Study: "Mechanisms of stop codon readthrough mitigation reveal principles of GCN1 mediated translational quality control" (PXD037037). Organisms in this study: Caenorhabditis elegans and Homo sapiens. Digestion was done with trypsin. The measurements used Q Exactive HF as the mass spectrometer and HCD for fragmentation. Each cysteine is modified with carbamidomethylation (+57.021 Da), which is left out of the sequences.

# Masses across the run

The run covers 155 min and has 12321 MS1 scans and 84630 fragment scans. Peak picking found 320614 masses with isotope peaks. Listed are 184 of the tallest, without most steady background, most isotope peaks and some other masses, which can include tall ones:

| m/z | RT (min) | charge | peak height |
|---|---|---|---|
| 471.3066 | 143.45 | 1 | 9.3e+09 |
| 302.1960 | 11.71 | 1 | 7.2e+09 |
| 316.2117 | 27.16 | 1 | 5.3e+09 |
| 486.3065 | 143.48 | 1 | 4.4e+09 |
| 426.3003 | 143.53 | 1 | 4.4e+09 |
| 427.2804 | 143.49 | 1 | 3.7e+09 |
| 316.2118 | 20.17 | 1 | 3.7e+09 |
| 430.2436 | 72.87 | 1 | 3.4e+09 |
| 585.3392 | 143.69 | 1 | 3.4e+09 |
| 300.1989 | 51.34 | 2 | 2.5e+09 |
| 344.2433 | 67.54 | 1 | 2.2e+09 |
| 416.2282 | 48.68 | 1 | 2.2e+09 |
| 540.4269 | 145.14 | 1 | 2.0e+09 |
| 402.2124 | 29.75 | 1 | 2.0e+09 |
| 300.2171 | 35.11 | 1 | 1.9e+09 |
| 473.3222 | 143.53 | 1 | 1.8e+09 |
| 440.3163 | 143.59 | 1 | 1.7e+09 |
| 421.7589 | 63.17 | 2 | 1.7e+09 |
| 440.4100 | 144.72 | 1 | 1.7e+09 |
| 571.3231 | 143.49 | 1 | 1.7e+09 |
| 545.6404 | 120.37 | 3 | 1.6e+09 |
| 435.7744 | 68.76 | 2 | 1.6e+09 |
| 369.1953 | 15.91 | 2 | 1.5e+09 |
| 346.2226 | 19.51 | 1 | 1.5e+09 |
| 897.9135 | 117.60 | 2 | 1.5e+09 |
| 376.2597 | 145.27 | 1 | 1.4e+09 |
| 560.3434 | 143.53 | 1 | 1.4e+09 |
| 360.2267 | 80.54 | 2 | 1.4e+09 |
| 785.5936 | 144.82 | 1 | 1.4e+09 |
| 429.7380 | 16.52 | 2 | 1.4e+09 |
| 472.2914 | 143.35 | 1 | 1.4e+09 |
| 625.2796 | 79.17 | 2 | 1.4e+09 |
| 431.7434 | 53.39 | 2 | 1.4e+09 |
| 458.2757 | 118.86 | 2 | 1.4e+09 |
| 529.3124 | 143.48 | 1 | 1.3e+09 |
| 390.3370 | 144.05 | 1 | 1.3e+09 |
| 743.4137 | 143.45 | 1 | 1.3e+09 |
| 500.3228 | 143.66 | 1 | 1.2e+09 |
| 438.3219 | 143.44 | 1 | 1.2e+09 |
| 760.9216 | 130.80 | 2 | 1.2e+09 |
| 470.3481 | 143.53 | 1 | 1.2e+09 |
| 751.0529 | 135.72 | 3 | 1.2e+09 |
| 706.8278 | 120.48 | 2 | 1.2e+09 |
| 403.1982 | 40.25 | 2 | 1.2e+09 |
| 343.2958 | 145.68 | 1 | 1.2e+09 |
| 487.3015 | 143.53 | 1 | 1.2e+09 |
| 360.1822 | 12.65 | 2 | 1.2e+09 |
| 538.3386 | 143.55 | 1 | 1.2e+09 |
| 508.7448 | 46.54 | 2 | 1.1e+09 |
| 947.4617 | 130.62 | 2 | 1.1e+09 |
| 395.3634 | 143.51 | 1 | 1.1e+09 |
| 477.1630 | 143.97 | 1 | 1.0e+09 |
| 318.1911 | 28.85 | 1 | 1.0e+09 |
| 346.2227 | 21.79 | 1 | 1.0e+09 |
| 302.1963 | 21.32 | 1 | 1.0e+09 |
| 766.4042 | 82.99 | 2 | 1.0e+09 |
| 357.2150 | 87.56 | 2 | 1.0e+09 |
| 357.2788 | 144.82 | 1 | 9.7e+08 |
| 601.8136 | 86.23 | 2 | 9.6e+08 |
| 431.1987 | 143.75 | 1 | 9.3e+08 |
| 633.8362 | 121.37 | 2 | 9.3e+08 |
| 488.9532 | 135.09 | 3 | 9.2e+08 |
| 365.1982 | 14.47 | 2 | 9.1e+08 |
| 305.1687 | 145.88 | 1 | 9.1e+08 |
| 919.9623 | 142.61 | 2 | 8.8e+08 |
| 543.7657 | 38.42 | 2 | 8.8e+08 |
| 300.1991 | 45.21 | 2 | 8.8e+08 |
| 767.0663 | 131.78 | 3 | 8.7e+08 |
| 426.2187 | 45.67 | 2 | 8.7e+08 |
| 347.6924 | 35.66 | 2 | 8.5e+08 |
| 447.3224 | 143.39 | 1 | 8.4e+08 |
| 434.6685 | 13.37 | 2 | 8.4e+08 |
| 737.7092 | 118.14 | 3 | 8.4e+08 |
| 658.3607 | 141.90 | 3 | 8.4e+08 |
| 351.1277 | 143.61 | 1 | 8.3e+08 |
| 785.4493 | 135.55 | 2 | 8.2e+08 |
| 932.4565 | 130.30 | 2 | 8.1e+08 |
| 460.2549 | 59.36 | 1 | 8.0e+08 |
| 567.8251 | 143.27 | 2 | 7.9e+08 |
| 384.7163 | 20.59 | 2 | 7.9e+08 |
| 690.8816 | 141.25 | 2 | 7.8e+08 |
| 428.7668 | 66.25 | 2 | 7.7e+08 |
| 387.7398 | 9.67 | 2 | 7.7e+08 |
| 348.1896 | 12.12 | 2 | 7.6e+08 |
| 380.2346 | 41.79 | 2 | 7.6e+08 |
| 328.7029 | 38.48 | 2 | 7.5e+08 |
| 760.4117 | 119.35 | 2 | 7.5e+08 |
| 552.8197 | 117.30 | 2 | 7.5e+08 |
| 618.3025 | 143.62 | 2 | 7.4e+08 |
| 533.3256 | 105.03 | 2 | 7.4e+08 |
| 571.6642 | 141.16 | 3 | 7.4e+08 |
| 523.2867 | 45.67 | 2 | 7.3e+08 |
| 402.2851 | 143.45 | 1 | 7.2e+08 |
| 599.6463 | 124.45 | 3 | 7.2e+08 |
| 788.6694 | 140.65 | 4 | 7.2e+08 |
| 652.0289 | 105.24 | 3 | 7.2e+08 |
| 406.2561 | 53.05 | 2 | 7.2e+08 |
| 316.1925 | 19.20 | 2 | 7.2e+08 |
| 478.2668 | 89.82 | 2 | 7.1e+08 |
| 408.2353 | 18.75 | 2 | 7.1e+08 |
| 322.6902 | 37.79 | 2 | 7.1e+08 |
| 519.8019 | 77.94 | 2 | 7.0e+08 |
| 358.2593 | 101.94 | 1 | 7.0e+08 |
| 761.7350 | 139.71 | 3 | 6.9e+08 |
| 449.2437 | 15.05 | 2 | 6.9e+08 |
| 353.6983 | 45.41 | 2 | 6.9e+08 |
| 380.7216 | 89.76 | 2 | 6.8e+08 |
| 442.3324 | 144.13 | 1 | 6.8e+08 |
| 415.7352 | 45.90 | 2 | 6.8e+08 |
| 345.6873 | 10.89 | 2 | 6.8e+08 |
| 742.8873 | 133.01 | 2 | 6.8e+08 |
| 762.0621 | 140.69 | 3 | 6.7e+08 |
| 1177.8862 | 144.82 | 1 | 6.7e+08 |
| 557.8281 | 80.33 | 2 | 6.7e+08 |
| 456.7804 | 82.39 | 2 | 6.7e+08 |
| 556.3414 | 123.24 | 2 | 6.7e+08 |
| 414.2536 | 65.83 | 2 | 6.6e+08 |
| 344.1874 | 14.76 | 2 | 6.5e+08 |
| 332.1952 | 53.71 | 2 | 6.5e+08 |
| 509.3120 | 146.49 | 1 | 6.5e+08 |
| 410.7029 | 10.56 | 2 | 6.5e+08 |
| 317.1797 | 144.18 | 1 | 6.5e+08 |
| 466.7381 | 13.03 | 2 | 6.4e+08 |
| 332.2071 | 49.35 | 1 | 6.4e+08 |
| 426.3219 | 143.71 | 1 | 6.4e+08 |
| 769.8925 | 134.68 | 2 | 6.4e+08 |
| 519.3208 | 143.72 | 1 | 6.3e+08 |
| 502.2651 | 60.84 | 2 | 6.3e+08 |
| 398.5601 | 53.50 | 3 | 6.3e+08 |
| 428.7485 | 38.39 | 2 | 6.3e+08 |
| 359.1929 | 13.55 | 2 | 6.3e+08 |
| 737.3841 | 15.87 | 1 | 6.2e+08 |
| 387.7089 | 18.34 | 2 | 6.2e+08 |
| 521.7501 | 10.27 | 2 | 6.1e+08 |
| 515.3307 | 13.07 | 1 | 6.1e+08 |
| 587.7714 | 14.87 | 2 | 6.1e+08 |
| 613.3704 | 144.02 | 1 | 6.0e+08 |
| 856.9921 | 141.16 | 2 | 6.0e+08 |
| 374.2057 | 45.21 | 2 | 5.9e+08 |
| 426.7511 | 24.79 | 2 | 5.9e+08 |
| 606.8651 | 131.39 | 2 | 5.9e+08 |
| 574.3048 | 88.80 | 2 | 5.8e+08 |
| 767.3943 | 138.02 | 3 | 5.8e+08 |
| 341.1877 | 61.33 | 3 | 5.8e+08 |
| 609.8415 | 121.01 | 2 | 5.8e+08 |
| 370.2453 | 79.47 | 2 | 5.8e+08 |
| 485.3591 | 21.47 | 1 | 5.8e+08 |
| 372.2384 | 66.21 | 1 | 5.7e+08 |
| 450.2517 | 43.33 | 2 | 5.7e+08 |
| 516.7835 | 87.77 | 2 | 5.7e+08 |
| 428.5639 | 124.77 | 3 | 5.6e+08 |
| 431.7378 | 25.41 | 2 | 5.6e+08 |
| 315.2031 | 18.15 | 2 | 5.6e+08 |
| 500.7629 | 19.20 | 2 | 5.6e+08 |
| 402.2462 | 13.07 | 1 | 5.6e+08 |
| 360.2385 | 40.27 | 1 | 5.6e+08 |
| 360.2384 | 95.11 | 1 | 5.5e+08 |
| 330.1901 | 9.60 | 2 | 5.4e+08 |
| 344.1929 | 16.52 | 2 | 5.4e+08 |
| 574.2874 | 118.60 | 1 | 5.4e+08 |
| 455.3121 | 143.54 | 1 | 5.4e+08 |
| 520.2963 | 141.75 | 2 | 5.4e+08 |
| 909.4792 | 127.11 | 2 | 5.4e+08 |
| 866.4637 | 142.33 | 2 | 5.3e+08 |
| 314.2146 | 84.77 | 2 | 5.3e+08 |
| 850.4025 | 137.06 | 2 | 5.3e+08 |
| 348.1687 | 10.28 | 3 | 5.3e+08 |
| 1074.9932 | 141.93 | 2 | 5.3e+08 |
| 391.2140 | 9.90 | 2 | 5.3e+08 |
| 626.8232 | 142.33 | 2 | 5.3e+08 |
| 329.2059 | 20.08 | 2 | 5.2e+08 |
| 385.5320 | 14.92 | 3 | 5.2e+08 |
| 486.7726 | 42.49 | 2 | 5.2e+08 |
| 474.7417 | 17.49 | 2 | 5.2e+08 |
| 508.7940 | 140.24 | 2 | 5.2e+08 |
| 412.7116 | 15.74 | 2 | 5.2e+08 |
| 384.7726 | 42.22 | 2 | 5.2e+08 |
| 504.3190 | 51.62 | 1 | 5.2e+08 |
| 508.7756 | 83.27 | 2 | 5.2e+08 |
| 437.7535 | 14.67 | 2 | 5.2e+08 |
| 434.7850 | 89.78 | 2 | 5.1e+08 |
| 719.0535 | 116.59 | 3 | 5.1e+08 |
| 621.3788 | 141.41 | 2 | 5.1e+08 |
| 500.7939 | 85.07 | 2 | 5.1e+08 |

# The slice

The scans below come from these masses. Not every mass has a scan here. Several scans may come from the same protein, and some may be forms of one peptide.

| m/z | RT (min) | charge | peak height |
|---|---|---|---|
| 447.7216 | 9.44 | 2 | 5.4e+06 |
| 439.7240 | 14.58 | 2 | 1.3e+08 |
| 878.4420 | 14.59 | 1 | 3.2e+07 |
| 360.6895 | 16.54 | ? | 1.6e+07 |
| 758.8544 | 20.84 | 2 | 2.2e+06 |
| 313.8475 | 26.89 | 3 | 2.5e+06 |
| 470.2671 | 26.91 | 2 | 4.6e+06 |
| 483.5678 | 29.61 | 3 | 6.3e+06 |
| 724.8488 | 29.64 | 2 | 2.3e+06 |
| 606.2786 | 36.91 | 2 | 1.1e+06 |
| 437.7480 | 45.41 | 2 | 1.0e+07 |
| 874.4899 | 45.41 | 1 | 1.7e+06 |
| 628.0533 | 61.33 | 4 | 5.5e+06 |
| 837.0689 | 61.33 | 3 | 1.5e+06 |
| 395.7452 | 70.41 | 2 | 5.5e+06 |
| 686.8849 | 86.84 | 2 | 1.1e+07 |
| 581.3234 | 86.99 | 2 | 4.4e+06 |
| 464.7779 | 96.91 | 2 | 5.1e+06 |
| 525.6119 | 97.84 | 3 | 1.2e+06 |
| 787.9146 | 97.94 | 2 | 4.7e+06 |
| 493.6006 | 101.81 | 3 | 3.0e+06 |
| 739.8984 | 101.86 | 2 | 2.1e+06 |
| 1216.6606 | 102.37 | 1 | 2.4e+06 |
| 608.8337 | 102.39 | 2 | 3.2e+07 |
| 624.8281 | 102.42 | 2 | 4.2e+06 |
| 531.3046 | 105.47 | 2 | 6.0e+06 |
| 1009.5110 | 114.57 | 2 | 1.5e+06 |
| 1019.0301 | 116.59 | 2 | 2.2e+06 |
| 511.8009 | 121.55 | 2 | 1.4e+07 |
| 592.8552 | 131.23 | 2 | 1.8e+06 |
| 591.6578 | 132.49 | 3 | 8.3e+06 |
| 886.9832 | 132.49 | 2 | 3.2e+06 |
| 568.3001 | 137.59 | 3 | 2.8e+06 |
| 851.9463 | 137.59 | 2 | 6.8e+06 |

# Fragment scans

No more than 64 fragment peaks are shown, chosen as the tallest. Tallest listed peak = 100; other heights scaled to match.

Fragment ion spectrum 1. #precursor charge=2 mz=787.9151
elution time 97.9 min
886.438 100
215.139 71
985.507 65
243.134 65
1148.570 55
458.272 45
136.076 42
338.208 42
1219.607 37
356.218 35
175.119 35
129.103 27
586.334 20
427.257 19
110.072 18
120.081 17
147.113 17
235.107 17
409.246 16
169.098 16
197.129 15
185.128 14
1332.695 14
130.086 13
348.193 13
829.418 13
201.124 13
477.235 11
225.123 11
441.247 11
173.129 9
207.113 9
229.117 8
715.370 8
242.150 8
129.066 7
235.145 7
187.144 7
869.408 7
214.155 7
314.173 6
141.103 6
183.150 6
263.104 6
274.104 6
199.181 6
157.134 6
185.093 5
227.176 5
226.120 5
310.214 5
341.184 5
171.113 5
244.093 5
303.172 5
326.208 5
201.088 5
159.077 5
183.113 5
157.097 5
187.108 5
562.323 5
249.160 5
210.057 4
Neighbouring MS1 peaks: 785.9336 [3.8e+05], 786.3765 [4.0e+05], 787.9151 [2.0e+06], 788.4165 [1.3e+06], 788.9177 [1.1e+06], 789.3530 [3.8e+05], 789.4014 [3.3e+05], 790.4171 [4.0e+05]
Assignment: EILAYVGNEQPSVR
Estimated probability: 0.99
Protein: TOG domain-containing protein (gcn-1, B3CJ34)
Ions assigned:
int. VG-CO	129.103
Imm-Y	136.076
int. VG	157.097
int. LA-CO	157.134
int. SV-H2O	169.098
y1	175.119
int. PS	185.093
int. LA	185.128
int. SV	187.108
int. IL-CO	199.181
int. AY-CO	207.113
a2	215.139
b2-H2O	225.123
int. QP	226.120
int. IL	227.176
int. AY	235.107
b2	243.134
int. NE	244.093
b3-H2O	338.208
int. LAY	348.193
b3	356.218
b4-H2O	409.246
b4	427.257
y4-NH3	441.247
y4	458.272
y5	586.334
y6	715.370
y7	829.418
y8-NH3	869.408
y8	886.438
y9	985.507
y10	1148.570
y11	1219.607
y12	1332.695

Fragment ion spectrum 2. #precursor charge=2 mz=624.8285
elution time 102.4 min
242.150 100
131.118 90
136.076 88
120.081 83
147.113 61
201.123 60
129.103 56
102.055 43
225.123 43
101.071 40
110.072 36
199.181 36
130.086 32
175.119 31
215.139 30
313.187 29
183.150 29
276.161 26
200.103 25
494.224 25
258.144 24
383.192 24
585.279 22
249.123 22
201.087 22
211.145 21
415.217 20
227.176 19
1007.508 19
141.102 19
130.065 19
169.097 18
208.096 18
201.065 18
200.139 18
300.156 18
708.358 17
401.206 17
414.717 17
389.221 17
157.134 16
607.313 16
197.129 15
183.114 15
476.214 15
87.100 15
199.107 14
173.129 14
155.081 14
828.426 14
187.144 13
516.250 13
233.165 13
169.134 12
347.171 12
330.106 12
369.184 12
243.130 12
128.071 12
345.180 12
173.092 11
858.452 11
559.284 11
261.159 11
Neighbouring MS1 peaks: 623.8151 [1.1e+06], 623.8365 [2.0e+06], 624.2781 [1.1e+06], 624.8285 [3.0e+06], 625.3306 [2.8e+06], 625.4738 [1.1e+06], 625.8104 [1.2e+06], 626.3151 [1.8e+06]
Assignment: IQAEVTLW[+31.9898]EK
Estimated probability: 0.90
Protein: Transthyretin-like protein 15 (ttr-15, Q22288)
Ions assigned:
Imm-Q	101.071
Imm-E	102.055
y1-H2O	129.103
y1-NH3	130.086
y1	147.113
b2-NH3	225.123
b2	242.150
y2-H2O	258.144
int. AEV	300.156
b3	313.187
int. AEVT	401.206
y3-H2O	476.214
y3	494.224
y9-H2O²⁺	559.284
y4	607.313
y5	708.358
y8	1007.508

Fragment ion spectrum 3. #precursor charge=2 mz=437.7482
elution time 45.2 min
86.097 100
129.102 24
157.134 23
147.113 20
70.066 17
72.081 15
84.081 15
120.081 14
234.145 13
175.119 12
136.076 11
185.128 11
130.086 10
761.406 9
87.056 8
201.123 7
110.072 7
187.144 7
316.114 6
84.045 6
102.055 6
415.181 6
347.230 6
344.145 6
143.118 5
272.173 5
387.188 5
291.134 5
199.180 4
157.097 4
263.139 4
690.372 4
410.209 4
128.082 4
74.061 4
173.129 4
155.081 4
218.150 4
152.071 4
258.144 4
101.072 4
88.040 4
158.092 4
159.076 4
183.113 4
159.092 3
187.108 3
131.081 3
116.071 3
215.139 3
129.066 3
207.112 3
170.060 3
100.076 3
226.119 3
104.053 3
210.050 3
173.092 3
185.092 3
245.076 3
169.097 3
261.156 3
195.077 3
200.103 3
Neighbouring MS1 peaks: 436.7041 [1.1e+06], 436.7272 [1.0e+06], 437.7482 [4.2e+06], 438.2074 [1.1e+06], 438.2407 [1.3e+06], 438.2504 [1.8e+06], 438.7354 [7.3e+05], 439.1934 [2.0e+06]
Assignment: IAEDVISK
Estimated probability: 0.98
Protein: TOG domain-containing protein (gcn-1, B3CJ34)
Ions assigned:
Imm-V	72.081
Imm-E-H2O	84.045
Imm-K-NH3	84.081
Imm-L/I	86.097
Imm-D	88.040
Imm-E	102.055
y1-H2O	129.102
y1-NH3	130.086
y1	147.113
a2	157.134
int. IS-CO	173.129
int. IS-H2O	183.113
b2	185.128
int. IS	201.123
y4-NH3²⁺	215.139
y2	234.145
int. ED	245.076
int. AED	316.114
int. EDV	344.145
y3	347.230
int. AEDV	415.181
y6	690.372
y7	761.406

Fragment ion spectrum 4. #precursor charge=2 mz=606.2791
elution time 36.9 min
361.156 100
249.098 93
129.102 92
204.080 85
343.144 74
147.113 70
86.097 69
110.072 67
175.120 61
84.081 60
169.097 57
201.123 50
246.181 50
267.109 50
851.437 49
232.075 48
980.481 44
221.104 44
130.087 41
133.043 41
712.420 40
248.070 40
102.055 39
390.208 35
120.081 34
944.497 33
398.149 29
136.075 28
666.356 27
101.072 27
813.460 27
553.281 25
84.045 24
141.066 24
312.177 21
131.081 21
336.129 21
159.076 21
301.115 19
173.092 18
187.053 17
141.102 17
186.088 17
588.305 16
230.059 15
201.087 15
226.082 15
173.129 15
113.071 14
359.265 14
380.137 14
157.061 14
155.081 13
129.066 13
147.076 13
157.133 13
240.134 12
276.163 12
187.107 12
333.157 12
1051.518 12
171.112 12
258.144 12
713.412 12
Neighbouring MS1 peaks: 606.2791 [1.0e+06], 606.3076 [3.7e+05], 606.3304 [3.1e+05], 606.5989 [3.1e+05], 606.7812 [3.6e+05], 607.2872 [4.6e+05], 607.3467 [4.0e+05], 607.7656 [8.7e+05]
Assignment: CAEGQLYNTR
Estimated probability: 0.99
Protein: TOG domain-containing protein (gcn-1, B3CJ34)
Ions assigned:
Imm-E-H2O	84.045
Imm-L/I	86.097
Imm-Q	101.072
Imm-E	102.055
a1	133.043
Imm-Y	136.075
y1	175.120
a2	204.080
b2	232.075
y2	276.163
y3	390.208
y5	666.356
y7	851.437
y8	980.481
y9	1051.518

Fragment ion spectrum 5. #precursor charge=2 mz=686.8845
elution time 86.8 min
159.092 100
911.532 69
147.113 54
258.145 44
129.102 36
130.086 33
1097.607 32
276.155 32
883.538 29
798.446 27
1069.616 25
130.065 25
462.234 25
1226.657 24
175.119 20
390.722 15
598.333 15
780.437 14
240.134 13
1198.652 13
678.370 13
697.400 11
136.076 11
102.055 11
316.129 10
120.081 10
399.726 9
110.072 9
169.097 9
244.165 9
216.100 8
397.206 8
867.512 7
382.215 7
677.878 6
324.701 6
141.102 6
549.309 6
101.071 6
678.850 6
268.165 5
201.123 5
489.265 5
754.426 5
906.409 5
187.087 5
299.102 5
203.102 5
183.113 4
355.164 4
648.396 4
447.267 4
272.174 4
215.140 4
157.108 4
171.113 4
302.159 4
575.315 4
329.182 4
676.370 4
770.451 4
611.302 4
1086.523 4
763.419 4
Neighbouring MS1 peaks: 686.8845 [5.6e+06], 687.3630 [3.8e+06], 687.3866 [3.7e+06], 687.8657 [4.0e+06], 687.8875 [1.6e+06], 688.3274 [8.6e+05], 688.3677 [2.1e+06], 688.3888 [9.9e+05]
Assignment: RIQAEVTLWEK
Estimated probability: 0.99
Protein: Transthyretin-like protein 15 (ttr-15, Q22288)
Ions assigned:
Imm-Q	101.071
Imm-E	102.055
y1-H2O	129.102
y1-NH3	130.086
y1	147.113
Imm-W	159.092
int. VT-H2O	183.113
int. VT	201.123
int. TL	215.140
y2-H2O	258.145
y2	276.155
int. WE	316.129
b7-H2O²⁺	390.722
b7²⁺	399.726
b8-H2O²⁺	447.267
y3	462.234
b9²⁺	549.309
y4	575.315
b5	598.333
y5	676.370
precursor-H2O²⁺	677.878
precursor-NH3²⁺	678.370
b6	697.400
a7	770.451
b7-H2O	780.437
b7	798.446
a8	883.538
b8	911.532
a9	1069.616
b9	1097.607
y10-H2O	1198.652
b10	1226.657

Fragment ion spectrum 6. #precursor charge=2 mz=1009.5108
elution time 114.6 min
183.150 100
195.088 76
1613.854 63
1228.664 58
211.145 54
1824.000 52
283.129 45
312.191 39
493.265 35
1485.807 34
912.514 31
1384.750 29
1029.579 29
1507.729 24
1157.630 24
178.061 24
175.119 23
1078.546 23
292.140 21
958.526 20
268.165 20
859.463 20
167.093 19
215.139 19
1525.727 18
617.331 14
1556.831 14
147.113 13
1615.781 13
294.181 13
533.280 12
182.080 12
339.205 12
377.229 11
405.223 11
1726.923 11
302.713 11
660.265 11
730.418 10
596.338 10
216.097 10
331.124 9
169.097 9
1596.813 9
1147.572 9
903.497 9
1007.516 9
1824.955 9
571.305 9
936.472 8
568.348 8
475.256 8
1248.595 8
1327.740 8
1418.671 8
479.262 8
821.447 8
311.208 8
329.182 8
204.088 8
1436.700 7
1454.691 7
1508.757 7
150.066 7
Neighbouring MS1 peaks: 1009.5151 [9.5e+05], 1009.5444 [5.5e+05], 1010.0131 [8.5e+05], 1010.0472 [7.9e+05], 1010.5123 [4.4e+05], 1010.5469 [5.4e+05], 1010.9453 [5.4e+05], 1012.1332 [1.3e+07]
Assignment: LSQIEIHDAASTTSAPITY
Estimated probability: 0.99
Protein: Cell division cycle 5-like protein (cdc-5l, G5EFC4)
Ions assigned:
y1	182.080
y2	283.129
b3	329.182
y4-H2O	475.256
y4	493.265
b5	571.305
b7	821.447
b8	936.472
b9	1007.516
b10	1078.546
b11-H2O	1147.572
b12-H2O	1248.595
b14-H2O	1436.700
b14	1454.691
b15-H2O	1507.729
b15	1525.727
Probably co-isolated: GHPIGATGVAQAVELSNQLR/2 at m/z 1009.54, with y1 175.119, b2 195.088, b3 292.140, b4 405.223, b6 533.280, y5 617.331, y6 730.418, y7 859.463, y8 958.526, y11 1228.664, y13 1384.750, y15 1556.831, y16 1613.854

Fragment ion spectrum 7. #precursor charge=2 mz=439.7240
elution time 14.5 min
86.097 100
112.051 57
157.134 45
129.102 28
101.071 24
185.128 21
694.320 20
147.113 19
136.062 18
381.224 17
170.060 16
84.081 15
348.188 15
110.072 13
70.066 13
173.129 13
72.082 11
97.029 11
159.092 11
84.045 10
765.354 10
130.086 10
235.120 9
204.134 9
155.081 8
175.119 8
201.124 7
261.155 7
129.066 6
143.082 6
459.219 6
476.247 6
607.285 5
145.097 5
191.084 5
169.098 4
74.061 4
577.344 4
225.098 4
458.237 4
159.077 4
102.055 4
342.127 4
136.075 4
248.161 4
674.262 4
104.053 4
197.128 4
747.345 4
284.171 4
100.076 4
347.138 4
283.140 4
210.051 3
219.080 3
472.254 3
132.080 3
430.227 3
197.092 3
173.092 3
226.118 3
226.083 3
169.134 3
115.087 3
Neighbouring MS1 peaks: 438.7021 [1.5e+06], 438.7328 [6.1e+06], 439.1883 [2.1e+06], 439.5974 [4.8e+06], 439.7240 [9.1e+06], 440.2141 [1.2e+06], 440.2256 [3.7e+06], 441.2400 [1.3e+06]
Assignment: LASMQSNK
Estimated probability: 0.99
Protein: Transthyretin-like protein 15 (ttr-15, Q22288)
Ions assigned:
Imm-Q-NH3	84.045
Imm-K-NH3	84.081
Imm-L/I	86.097
Imm-Q	101.071
Imm-M	104.053
y1-H2O	129.102
y1-NH3	130.086
y1	147.113
a2	157.134
int. AS	159.077
b2	185.128
int. SM-CO	191.084
int. SM	219.080
y2	261.155
int. SMQ	347.138
y3	348.188
y4-H2O	458.237
y4-NH3	459.219
y4	476.247
y5	607.285
y6	694.320
y7-H2O	747.345
y7	765.354

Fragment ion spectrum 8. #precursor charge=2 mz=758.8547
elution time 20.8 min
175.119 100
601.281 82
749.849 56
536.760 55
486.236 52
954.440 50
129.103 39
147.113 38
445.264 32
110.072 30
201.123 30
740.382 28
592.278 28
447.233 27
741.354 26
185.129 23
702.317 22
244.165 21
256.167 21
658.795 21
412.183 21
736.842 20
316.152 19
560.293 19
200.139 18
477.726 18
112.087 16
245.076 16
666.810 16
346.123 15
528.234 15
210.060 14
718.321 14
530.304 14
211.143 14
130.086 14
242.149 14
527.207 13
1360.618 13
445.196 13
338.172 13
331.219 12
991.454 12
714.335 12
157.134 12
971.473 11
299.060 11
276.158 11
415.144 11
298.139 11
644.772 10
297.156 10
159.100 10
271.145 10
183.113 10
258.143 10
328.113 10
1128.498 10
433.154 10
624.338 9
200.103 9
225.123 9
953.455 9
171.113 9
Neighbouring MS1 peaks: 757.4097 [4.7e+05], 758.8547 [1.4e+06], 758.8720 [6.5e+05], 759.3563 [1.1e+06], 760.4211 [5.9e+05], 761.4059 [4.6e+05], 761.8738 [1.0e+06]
Assignment: LSDETPAQDDNRR
Estimated probability: 0.99
Protein: TOG domain-containing protein (gcn-1, B3CJ34)
Ions assigned:
Imm-R-NH3	112.087
y1	175.119
b2-H2O	183.113
int. AQ	200.103
b2	201.123
int. DE	245.076
int. PAQ	297.156
b3-H2O	298.139
b3	316.152
int. DET-H2O	328.113
y2	331.219
int. DET	346.123
int. PAQD	412.183
int. SDET	433.154
b4	445.196
y3	445.264
y8-NH3²⁺	477.726
y8²⁺	486.236
int. PAQDD	527.207
b5-H2O	528.234
y9²⁺	536.760
y4	560.293
y10-H2O²⁺	592.278
y10²⁺	601.281
y11²⁺	658.795
y12²⁺	702.317
b7	714.335
precursor-H2O²⁺	749.849
y8-H2O	953.455
y8-NH3	954.440
y8	971.473

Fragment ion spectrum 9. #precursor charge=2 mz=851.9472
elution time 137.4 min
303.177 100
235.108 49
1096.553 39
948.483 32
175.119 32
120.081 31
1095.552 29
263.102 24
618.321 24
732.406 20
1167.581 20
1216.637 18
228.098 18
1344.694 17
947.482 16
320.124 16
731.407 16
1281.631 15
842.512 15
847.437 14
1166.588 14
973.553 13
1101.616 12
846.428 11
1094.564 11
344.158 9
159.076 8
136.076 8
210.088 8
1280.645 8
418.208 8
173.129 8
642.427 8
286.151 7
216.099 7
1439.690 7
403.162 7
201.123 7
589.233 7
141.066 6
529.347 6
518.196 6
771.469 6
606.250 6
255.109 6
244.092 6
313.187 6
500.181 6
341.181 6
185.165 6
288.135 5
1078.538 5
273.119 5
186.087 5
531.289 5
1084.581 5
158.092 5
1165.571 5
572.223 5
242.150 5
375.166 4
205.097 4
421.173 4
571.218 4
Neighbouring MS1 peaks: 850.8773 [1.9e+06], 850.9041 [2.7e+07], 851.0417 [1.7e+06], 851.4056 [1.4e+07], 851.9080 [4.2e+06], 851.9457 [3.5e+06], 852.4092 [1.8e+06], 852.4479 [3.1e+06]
Assignment: GTSIQDQMAEIQLIR
Estimated probability: 0.99
Protein: TOG domain-containing protein (gcn-1, B3CJ34)
Ions assigned:
b2-H2O	141.066
y1-NH3	158.092
b2	159.076
y1	175.119
b3-H2O	228.098
b4-H2O	341.181
y4	529.347
y5	642.427
y6	771.469
y7	842.512
y8	973.553
y9-NH3	1084.581
y9	1101.616
y10	1216.637
y11	1344.694
Probably co-isolated: DFGTNAFTDISLDQR/2 at m/z 850.40, with b2 263.102, y2 303.177, b3 320.124, y3 418.208, b4 421.173, y4 531.289, b6 606.250, y5 618.321, y6 731.407, y7 846.428, y8 947.482

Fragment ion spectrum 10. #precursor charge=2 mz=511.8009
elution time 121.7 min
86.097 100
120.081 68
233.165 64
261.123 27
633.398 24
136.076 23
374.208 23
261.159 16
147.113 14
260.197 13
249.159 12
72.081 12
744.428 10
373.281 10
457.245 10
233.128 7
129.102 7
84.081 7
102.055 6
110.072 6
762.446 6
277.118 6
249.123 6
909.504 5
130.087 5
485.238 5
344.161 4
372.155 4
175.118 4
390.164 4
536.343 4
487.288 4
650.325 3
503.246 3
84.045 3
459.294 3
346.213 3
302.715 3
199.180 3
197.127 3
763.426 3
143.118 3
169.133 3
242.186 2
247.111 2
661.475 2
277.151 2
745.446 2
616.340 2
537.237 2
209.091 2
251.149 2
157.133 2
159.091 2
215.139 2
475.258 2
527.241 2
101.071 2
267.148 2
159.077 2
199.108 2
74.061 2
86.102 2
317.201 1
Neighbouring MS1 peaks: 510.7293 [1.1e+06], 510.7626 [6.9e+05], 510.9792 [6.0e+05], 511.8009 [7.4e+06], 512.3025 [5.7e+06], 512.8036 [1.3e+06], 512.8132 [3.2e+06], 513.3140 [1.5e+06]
Assignment: LFEPYILK
Estimated probability: 0.99
Protein: TOG domain-containing protein (gcn-1, B3CJ34)
Ions assigned:
Imm-E-H2O	84.045
Imm-K-NH3	84.081
Imm-L/I	86.097
Imm-E	102.055
Imm-F	120.081
y1-H2O	129.102
y1-NH3	130.087
Imm-Y	136.076
y1	147.113
int. PY-CO	233.128
a2	233.165
y2-H2O	242.186
int. FE-CO	249.123
y2	260.197
int. PY	261.123
b2	261.159
int. FE	277.118
y5²⁺	317.201
int. EPY-H2O	372.155
y3	373.281
int. PYI	374.208
int. EPY	390.164
int. PYIL	487.288
y4	536.343
int. FEPY	537.237
y5	633.398
b5	650.325
y6-H2O	744.428
y6	762.446
y7	909.504

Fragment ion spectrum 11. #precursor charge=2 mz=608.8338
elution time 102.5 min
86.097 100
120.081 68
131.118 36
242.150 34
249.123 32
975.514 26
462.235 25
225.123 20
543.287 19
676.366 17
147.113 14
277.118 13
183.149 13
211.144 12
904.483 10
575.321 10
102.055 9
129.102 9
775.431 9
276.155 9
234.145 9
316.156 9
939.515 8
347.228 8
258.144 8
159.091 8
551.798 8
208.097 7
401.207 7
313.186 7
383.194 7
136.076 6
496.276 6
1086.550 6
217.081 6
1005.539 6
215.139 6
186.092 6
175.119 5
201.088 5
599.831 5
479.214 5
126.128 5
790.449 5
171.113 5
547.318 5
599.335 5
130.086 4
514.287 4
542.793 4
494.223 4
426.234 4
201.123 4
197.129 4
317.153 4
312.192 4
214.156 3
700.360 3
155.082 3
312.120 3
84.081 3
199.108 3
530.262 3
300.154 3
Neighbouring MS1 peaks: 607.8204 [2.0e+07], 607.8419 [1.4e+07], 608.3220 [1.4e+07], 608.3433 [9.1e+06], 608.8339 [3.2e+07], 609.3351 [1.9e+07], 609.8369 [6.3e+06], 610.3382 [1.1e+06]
Compared with scan 2, the neutral mass is about 31.99 Da lighter. Recurring here: that scan's b2, b3 and y1. Moved by the same mass: scan 2's y3 to 462.235, y4 to 575.321, y5 to 676.366, y8 to 975.514.
Assignment: IQAEVTLWEK
Estimated probability: 0.99
Protein: Transthyretin-like protein 15 (ttr-15, Q22288)
Ions assigned:
Imm-K-NH3	84.081
Imm-L/I	86.097
Imm-E	102.055
y1-H2O	129.102
y1-NH3	130.086
y1	147.113
Imm-W	159.091
int. TL-H2O	197.129
int. AE	201.088
int. VT	201.123
a2	214.156
int. TL	215.139
b2-NH3	225.123
b2	242.150
y2-H2O	258.144
y2	276.155
int. AEV	300.154
b3	313.186
y3	462.235
int. TLWE	530.262
y9-H2O²⁺	543.287
y4	575.321
precursor-H2O²⁺	599.831
y5	676.366
y6	775.431
y7	904.483
y8	975.514
y9-NH3	1086.550

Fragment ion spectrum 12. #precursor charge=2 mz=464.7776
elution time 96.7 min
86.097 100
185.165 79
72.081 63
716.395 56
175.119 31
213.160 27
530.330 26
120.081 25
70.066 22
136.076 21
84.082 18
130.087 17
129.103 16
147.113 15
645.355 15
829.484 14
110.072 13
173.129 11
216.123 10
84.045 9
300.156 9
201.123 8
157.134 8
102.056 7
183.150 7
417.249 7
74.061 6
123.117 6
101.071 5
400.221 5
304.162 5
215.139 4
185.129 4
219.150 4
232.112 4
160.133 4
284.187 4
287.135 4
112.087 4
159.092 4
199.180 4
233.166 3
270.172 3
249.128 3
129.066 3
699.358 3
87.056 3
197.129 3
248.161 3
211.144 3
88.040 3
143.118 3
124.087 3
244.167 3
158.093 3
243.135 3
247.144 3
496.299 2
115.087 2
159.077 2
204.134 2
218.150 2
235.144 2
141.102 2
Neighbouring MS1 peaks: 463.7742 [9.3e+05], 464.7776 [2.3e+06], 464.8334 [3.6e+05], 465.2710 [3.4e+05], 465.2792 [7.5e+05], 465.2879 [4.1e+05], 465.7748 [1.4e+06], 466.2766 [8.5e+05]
Assignment: VLADILER
Estimated probability: 0.99
Protein: TOG domain-containing protein (gcn-1, B3CJ34)
Ions assigned:
Imm-V	72.081
Imm-E-H2O	84.045
Imm-L/I	86.097
Imm-D	88.040
Imm-E	102.056
Imm-R-NH3	112.087
int. LA-CO	157.134
y1-NH3	158.093
y1	175.119
int. LA	185.129
a2	185.165
b2	213.160
int. LE-CO	215.139
int. LE	243.135
y2-NH3	287.135
int. LAD	300.156
y2	304.162
y3-NH3	400.221
y3	417.249
y4	530.330
y5	645.355
y6	716.395
y7	829.484

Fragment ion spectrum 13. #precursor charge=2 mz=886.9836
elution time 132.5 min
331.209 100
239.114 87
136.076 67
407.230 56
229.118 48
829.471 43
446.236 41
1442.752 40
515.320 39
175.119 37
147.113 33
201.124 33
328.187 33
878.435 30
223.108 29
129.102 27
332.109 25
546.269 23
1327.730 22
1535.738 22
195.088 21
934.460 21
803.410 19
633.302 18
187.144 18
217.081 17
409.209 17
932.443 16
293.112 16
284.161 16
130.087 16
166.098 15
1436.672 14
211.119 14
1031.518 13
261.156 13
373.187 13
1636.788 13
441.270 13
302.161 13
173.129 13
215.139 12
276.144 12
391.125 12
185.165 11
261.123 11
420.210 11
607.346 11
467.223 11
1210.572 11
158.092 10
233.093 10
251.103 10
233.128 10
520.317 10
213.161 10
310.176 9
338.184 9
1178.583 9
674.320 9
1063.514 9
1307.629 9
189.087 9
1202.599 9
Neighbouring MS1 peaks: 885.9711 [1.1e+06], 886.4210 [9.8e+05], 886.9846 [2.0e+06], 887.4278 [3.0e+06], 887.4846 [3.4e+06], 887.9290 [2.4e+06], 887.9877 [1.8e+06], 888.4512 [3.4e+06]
Assignment: DLVLIREPIYDDVGR
Estimated probability: 0.99
Protein: TOG domain-containing protein (gcn-1, B3CJ34)
Ions assigned:
Imm-Y	136.076
y1-NH3	158.092
y1	175.119
a2	201.124
b2	229.118
b3-H2O	310.176
b3	328.187
y3	331.209
b4	441.270
y4	446.236
y14²⁺	829.471
y8	934.460
y9	1063.514
b11	1327.730
b12	1442.752
Probably co-isolated: HTVEEFVEGLSHFDK/2 at m/z 887.43, with y1 147.113, b2 239.114, b3 338.184, y3 409.209, b4 467.223, y4 546.269, y5 633.302, y7 803.410, y8 932.443, y9 1031.518, y10 1178.583, y11 1307.629, y12 1436.672, y13 1535.738, y14 1636.788

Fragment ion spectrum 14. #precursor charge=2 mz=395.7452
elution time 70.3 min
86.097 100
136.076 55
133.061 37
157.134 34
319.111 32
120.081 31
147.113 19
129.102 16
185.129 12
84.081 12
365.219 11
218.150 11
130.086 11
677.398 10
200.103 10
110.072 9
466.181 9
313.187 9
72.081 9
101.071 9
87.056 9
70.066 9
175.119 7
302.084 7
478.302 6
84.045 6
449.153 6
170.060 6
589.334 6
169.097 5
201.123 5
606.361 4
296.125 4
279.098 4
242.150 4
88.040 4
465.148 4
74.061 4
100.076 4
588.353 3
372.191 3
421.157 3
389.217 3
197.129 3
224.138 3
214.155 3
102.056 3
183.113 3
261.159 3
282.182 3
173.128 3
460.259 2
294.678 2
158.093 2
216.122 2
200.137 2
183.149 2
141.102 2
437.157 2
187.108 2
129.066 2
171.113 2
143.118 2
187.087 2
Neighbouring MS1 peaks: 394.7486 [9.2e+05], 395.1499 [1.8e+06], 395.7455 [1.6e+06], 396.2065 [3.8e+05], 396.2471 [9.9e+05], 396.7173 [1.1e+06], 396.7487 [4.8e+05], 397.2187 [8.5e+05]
Assignment: LAQLFAK
Estimated probability: 0.99
Protein: TOG domain-containing protein (gcn-1, B3CJ34)
Ions assigned:
Imm-Q-NH3	84.045
Imm-K-NH3	84.081
Imm-L/I	86.097
Imm-Q	101.071
Imm-F	120.081
y1-H2O	129.102
y1-NH3	130.086
y1	147.113
a2	157.134
b2	185.129
int. AQ	200.103
y2-H2O	200.137
y2-NH3	201.123
int. QL-CO	214.155
y2	218.150
int. QL	242.150
int. LF	261.159
b3	313.187
y3	365.219
int. QLF	389.217
int. AQLF	460.259
y4	478.302
y5-NH3	589.334
y5	606.361
y6	677.398

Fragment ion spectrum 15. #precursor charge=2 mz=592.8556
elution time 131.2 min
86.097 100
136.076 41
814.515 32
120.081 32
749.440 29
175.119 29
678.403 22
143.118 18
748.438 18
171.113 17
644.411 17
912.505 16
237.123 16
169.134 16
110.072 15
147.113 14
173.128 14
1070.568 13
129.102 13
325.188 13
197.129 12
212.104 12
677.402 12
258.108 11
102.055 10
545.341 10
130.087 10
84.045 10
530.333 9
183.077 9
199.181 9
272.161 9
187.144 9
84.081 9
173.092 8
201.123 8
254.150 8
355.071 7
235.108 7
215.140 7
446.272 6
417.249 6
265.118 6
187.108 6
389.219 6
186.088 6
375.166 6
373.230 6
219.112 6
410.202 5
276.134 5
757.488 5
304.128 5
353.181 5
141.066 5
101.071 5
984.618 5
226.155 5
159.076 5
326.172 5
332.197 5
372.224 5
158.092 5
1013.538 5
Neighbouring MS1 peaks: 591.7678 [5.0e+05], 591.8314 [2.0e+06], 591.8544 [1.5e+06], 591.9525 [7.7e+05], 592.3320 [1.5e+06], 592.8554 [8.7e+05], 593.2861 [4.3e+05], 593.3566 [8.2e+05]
Assignment: EAGIGIVVALSR
Estimated probability: 0.99
Protein: TOG domain-containing protein (gcn-1, B3CJ34)
Ions assigned:
Imm-E-H2O	84.045
Imm-L/I	86.097
a1	102.055
y1-NH3	158.092
a2	173.092
y1	175.119
b2-H2O	183.077
int. ALS-H2O	254.150
b3	258.108
int. ALS	272.161
b4-H2O	353.181
b5-H2O	410.202
y4	446.272
y5	545.341
y6	644.411
y7	757.488
y8	814.515
y10	984.618

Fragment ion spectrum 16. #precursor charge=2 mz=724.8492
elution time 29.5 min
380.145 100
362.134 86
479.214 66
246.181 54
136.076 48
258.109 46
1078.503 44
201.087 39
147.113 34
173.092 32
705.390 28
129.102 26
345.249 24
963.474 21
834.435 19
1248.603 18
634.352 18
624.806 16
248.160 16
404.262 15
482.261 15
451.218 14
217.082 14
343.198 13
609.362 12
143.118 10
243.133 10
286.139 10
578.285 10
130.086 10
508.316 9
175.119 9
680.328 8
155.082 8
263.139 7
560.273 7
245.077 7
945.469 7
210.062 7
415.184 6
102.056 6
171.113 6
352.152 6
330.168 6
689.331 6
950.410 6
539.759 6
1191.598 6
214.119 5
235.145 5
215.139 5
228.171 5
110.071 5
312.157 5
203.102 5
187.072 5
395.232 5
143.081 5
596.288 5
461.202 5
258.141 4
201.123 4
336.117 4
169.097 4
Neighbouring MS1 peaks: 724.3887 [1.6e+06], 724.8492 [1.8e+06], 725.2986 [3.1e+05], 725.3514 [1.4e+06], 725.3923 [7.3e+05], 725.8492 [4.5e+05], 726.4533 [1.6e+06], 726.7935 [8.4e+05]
Assignment: AEGLDEEATETRK
Estimated probability: 0.99
Protein: Cell division cycle 5-like protein (cdc-5l, G5EFC4)
Ions assigned:
Imm-E	102.056
y1-H2O	129.102
y1-NH3	130.086
y1	147.113
a2	173.092
b2	201.087
b3	258.109
int. GLD	286.139
y3	404.262
int. EGLD	415.184
y9²⁺	539.759
y11²⁺	624.806
y5	634.352
y12-H2O²⁺	680.328
y12²⁺	689.331
y6	705.390
y7	834.435
y8-H2O	945.469
y8	963.474
y9	1078.503
y10	1191.598
y11	1248.603

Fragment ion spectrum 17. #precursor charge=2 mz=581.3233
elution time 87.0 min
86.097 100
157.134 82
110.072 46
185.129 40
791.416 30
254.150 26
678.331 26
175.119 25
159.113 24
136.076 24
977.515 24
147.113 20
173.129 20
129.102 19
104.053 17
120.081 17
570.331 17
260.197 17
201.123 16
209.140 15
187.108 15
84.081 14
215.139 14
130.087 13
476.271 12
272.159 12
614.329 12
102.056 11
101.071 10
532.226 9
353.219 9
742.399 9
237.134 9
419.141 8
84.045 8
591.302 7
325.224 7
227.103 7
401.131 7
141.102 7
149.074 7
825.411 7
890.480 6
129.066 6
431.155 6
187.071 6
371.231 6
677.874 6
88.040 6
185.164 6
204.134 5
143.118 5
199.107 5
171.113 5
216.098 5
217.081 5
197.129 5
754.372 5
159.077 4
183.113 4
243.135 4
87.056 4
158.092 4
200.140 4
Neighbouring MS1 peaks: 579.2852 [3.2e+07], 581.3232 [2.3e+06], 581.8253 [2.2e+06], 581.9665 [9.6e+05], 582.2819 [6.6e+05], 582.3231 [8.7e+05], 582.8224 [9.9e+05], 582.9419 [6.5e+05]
Assignment: ALSVISDSEIK
Estimated probability: 0.99
Protein: Protein PAT1 homolog 1 (patr-1, Q20374)
Ions assigned:
Imm-E-H2O	84.045
Imm-K-NH3	84.081
Imm-L/I	86.097
Imm-D	88.040
Imm-E	102.056
y1-H2O	129.102
y1-NH3	130.087
y1	147.113
a2	157.134
int. SV-CO	159.113
int. LS-CO	173.129
int. LS-H2O	183.113
b2	185.129
int. SV	187.108
int. LS	201.123
int. EI-CO	215.139
int. SE	217.081
int. EI	243.135
b3-H2O	254.150
y2	260.197
b3	272.159
b4-H2O	353.219
b4	371.231
int. SDSE	419.141
y4	476.271
y5	591.302
y6	678.331
y7	791.416
y8	890.480
y9	977.515

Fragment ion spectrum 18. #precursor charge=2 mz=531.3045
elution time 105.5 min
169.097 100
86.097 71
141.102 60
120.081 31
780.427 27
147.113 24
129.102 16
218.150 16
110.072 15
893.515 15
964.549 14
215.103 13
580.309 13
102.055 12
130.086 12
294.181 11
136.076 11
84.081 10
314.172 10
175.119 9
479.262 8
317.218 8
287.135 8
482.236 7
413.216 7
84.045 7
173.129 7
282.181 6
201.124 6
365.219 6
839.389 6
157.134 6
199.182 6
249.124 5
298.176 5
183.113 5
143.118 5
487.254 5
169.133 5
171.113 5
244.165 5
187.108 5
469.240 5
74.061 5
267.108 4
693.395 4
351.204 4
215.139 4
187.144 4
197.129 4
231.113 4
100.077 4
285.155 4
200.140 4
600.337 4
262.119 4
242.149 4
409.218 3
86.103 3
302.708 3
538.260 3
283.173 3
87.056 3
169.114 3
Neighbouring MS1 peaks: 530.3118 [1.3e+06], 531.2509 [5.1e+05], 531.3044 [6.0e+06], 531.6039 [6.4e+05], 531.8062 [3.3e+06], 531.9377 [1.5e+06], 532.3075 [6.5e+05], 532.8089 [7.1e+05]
Assignment: PAISLTNAFK
Estimated probability: 0.99
Protein: TOG domain-containing protein (gcn-1, B3CJ34)
Ions assigned:
Imm-T	74.061
Imm-K-NH3	84.081
Imm-L/I	86.097
Imm-N	87.056
Imm-F	120.081
y1-H2O	129.102
y1-NH3	130.086
a2	141.102
y1	147.113
b2	169.097
int. IS-CO	173.129
int. IS-H2O	183.113
int. LT-CO	187.144
int. LT-H2O	197.129
int. IS	201.124
int. LT	215.139
b3	282.181
int. TNA	287.135
y2	294.181
b4-H2O	351.204
y3	365.219
y4	479.262
y5	580.309
y6	693.395
y7	780.427
y8	893.515
y9	964.549

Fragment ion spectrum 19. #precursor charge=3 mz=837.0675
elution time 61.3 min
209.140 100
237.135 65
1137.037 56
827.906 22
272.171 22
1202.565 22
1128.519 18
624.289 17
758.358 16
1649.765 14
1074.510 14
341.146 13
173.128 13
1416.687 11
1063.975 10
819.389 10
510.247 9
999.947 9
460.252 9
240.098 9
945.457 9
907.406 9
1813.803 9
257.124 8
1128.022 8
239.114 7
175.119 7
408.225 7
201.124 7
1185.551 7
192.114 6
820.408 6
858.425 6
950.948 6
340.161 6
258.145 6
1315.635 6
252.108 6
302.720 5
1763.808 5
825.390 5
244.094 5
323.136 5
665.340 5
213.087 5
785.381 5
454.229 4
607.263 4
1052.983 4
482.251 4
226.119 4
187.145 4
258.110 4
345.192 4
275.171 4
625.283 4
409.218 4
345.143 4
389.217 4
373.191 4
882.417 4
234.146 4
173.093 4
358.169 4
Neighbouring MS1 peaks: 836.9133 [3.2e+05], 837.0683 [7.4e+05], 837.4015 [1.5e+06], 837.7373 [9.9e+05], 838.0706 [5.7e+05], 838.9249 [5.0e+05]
Assignment: HVPAGFHNPSEDRYVVEDANQK
Estimated probability: 0.90
Protein: Cell division cycle 5-like protein (cdc-5l, G5EFC4)
Ions assigned:
a2	209.140
int. PAG	226.119
b2	237.135
int. HN	252.108
y2-NH3	258.145
y2	275.171
y3	389.217
y4	460.252
int. PAGFH	510.247
int. PAGFHN	624.289
y20³⁺	758.358
y7-H2O	785.381
y14²⁺	825.390
y15²⁺	882.417
y16²⁺	950.948
y18²⁺	1052.983
y20-H2O²⁺	1128.022
y20-NH3²⁺	1128.519
y20²⁺	1137.037
y14	1649.765
y15	1763.808

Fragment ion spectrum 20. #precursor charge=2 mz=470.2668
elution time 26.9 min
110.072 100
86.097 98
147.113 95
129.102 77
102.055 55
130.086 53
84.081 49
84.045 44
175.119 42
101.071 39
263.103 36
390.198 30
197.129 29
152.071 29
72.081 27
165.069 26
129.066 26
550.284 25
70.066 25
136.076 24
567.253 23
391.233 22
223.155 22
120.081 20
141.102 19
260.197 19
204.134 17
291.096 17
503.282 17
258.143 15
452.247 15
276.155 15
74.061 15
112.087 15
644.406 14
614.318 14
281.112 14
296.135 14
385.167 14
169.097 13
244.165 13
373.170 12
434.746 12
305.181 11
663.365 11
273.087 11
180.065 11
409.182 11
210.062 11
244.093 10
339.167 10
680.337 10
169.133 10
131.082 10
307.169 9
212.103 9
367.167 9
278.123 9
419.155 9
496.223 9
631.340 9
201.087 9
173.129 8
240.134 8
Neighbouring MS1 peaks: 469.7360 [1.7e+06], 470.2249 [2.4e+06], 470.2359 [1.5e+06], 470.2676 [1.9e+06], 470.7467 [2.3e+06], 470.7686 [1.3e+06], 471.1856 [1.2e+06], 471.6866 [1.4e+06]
Assignment: ASHAEALLK
Estimated probability: 0.99
Protein: TOG domain-containing protein (gcn-1, B3CJ34)
Ions assigned:
Imm-E-H2O	84.045
Imm-K-NH3	84.081
Imm-L/I	86.097
Imm-E	102.055
Imm-H	110.072
y1-H2O	129.102
y1-NH3	130.086
a2	131.082
y1	147.113
y2	260.197
b3-H2O	278.123
b3	296.135
b4	367.167
y7²⁺	391.233
int. HAEA	409.182
y8²⁺	434.746
b5	496.223
b6	567.253
y6	644.406
b7	680.337

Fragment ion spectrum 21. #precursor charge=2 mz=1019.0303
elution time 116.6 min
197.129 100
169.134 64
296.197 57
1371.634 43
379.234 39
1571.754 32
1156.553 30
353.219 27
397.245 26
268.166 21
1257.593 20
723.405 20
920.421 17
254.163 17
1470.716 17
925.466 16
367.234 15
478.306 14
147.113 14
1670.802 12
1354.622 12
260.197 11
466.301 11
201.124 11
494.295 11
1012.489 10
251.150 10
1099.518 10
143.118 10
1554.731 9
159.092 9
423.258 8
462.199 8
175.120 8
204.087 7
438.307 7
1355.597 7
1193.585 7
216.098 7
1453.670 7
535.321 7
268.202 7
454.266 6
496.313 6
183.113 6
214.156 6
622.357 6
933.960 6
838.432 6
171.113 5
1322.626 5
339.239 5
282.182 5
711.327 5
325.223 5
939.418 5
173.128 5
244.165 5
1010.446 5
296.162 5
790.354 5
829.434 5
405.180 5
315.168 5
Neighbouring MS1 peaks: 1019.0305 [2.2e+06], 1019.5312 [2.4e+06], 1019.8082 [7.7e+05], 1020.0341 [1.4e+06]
Assignment: GIPVVTVNTGSSSDTQAYLK
Estimated probability: 0.99
Protein: C-type lectin domain-containing protein (clec-65, O45443)
Ions assigned:
a2	143.118
y1	147.113
b2	171.113
y2	260.197
b3	268.166
int. PVV	296.197
int. TVN	315.168
a4	339.239
b4	367.234
int. PVVT	397.245
y3	423.258
a5	438.307
b5	466.301
y4	494.295
int. PVVTV	496.313
y5	622.357
y6	723.405
y7	838.432
y8	925.466
y18²⁺	933.960
y9	1012.489
y10	1099.518
y11	1156.553
y12	1257.593
y13-NH3	1354.622
y13	1371.634
y14-NH3	1453.670
y14	1470.716
y15-NH3	1554.731
y15	1571.754
y16	1670.802

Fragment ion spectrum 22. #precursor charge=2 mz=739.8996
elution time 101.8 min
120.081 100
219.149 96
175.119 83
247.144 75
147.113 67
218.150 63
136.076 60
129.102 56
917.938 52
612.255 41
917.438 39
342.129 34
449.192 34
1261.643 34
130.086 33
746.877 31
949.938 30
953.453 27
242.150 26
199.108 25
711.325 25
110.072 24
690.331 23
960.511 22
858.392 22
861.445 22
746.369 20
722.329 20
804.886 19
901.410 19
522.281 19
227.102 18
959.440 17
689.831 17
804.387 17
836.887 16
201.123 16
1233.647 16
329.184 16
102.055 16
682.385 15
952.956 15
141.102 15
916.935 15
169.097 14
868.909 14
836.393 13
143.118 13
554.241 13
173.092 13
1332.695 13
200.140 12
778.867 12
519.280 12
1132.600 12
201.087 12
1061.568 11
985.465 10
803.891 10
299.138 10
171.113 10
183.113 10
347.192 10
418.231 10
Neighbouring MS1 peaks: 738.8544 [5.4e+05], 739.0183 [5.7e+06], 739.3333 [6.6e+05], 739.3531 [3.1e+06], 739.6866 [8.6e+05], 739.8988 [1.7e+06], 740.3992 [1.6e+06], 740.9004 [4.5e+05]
Assignment: DALRELYVTAEAK
Estimated probability: 0.99
Protein: TOG domain-containing protein (gcn-1, B3CJ34)
Ions assigned:
Imm-E	102.055
y1-H2O	129.102
y1-NH3	130.086
Imm-Y	136.076
y1	147.113
y2-H2O	200.140
y2-NH3	201.123
y2	218.150
y3-H2O	329.184
y3	347.192
y4	418.231
y5	519.280
b9-H2O²⁺	522.281
y12²⁺	682.385
b7	861.445
b8	960.511
b9	1061.568
b10	1132.600
a11	1233.647
b11	1261.643
b12	1332.695

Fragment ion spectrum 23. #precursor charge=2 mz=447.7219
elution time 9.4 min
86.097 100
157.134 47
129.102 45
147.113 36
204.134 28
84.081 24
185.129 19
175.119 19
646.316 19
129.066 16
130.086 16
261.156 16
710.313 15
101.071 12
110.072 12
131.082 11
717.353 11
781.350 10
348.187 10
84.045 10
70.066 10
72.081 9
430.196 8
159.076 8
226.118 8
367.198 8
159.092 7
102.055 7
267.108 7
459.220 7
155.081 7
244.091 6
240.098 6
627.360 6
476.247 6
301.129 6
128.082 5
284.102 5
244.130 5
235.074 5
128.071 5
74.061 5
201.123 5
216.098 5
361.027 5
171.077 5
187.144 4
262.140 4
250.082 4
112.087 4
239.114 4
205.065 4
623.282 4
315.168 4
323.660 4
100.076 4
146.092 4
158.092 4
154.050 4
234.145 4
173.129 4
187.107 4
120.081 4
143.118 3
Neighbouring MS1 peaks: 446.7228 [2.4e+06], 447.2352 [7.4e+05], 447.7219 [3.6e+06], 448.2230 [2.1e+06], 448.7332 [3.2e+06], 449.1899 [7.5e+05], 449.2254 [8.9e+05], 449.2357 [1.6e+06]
Compared with scan 7, the neutral mass is about 16.00 Da heavier. The peaks in common include that scan's b2, y1, y2, y3 and y4. Moved by the same mass: that scan's y5 to 623.282, y6 to 710.313, y7 to 781.350.
Assignment: LASM[+15.9949]QSNK
Estimated probability: 0.99
Protein: Transthyretin-like protein 15 (ttr-15, Q22288)
Ions assigned:
Imm-Q-NH3	84.045
Imm-K-NH3	84.081
Imm-L/I	86.097
Imm-Q	101.071
y1-H2O	129.102
y1-NH3	130.086
int. AS-CO	131.082
y1	147.113
a2	157.134
int. AS	159.076
b2	185.129
int. QS	216.098
int. SM[+15.9949]	235.074
y2-NH3	244.130
y2	261.156
y3	348.187
y4-NH3	459.220
y4	476.247
y5	623.282
y6-CH4SO	646.316
y6	710.313
y7-CH4SO	717.353
y7	781.350

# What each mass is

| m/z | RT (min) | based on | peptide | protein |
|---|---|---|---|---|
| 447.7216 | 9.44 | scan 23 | LASM[+15.9949]QSNK | ttr-15 |
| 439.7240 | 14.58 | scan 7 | LASMQSNK | ttr-15 |
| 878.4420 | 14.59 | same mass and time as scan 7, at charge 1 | LASMQSNK | ttr-15 |
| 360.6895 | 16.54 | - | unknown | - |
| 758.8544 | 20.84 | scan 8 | LSDETPAQDDNRR | gcn-1 |
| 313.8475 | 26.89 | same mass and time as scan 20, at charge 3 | ASHAEALLK | gcn-1 |
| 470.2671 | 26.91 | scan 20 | ASHAEALLK | gcn-1 |
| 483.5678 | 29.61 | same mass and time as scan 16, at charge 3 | AEGLDEEATETRK | cdc-5l |
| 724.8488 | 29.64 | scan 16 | AEGLDEEATETRK | cdc-5l |
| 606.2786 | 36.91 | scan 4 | CAEGQLYNTR | gcn-1 |
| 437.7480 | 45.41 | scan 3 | IAEDVISK | gcn-1 |
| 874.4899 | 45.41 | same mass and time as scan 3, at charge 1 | IAEDVISK | gcn-1 |
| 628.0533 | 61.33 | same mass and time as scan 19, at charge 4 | HVPAGFHNPSEDRYVVEDANQK | cdc-5l |
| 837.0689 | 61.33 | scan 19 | HVPAGFHNPSEDRYVVEDANQK | cdc-5l |
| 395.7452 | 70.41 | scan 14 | LAQLFAK | gcn-1 |
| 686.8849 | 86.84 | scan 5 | RIQAEVTLWEK | ttr-15 |
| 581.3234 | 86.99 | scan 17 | ALSVISDSEIK | patr-1 |
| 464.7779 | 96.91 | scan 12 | VLADILER | gcn-1 |
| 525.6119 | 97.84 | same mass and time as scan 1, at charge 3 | EILAYVGNEQPSVR | gcn-1 |
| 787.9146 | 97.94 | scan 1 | EILAYVGNEQPSVR | gcn-1 |
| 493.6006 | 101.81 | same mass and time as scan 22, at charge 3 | DALRELYVTAEAK | gcn-1 |
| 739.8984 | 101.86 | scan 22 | DALRELYVTAEAK | gcn-1 |
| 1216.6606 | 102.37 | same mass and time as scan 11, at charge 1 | IQAEVTLWEK | ttr-15 |
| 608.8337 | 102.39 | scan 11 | IQAEVTLWEK | ttr-15 |
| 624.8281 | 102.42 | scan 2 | IQAEVTLW[+31.9898]EK | ttr-15 |
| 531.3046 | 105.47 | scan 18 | PAISLTNAFK | gcn-1 |
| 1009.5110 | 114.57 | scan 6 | LSQIEIHDAASTTSAPITY | cdc-5l |
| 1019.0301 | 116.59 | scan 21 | GIPVVTVNTGSSSDTQAYLK | clec-65 |
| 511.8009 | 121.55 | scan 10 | LFEPYILK | gcn-1 |
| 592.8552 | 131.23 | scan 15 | EAGIGIVVALSR | gcn-1 |
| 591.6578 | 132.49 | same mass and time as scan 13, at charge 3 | DLVLIREPIYDDVGR | gcn-1 |
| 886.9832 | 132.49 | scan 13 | DLVLIREPIYDDVGR | gcn-1 |
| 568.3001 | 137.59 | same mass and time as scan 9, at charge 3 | GTSIQDQMAEIQLIR | gcn-1 |
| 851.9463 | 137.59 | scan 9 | GTSIQDQMAEIQLIR | gcn-1 |

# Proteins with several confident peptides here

- Scans 1, 3, 4, 8, 9, 10, 12, 13, 14, 15, 18, 20 and 22: 13 peptides of TOG domain-containing protein (gcn-1, B3CJ34). These scans cover residues 179-185, 324-335, 384-391, 421-430, 446-453, 507-515, 754-763, 778-792, 824-836, 1056-1069, 1180-1194, 1274-1286 and 1421-1428 of its 2634 residues.
- Scans 2, 5, 7, 11 and 23: 3 peptides of Transthyretin-like protein 15 (ttr-15, Q22288). These scans cover residues 36-46 and 55-62 of its 130 residues.
- Scans 6, 16 and 19: 3 peptides of Cell division cycle 5-like protein (cdc-5l, G5EFC4). These scans cover residues 111-123, 221-242 and 737-755 of its 755 residues.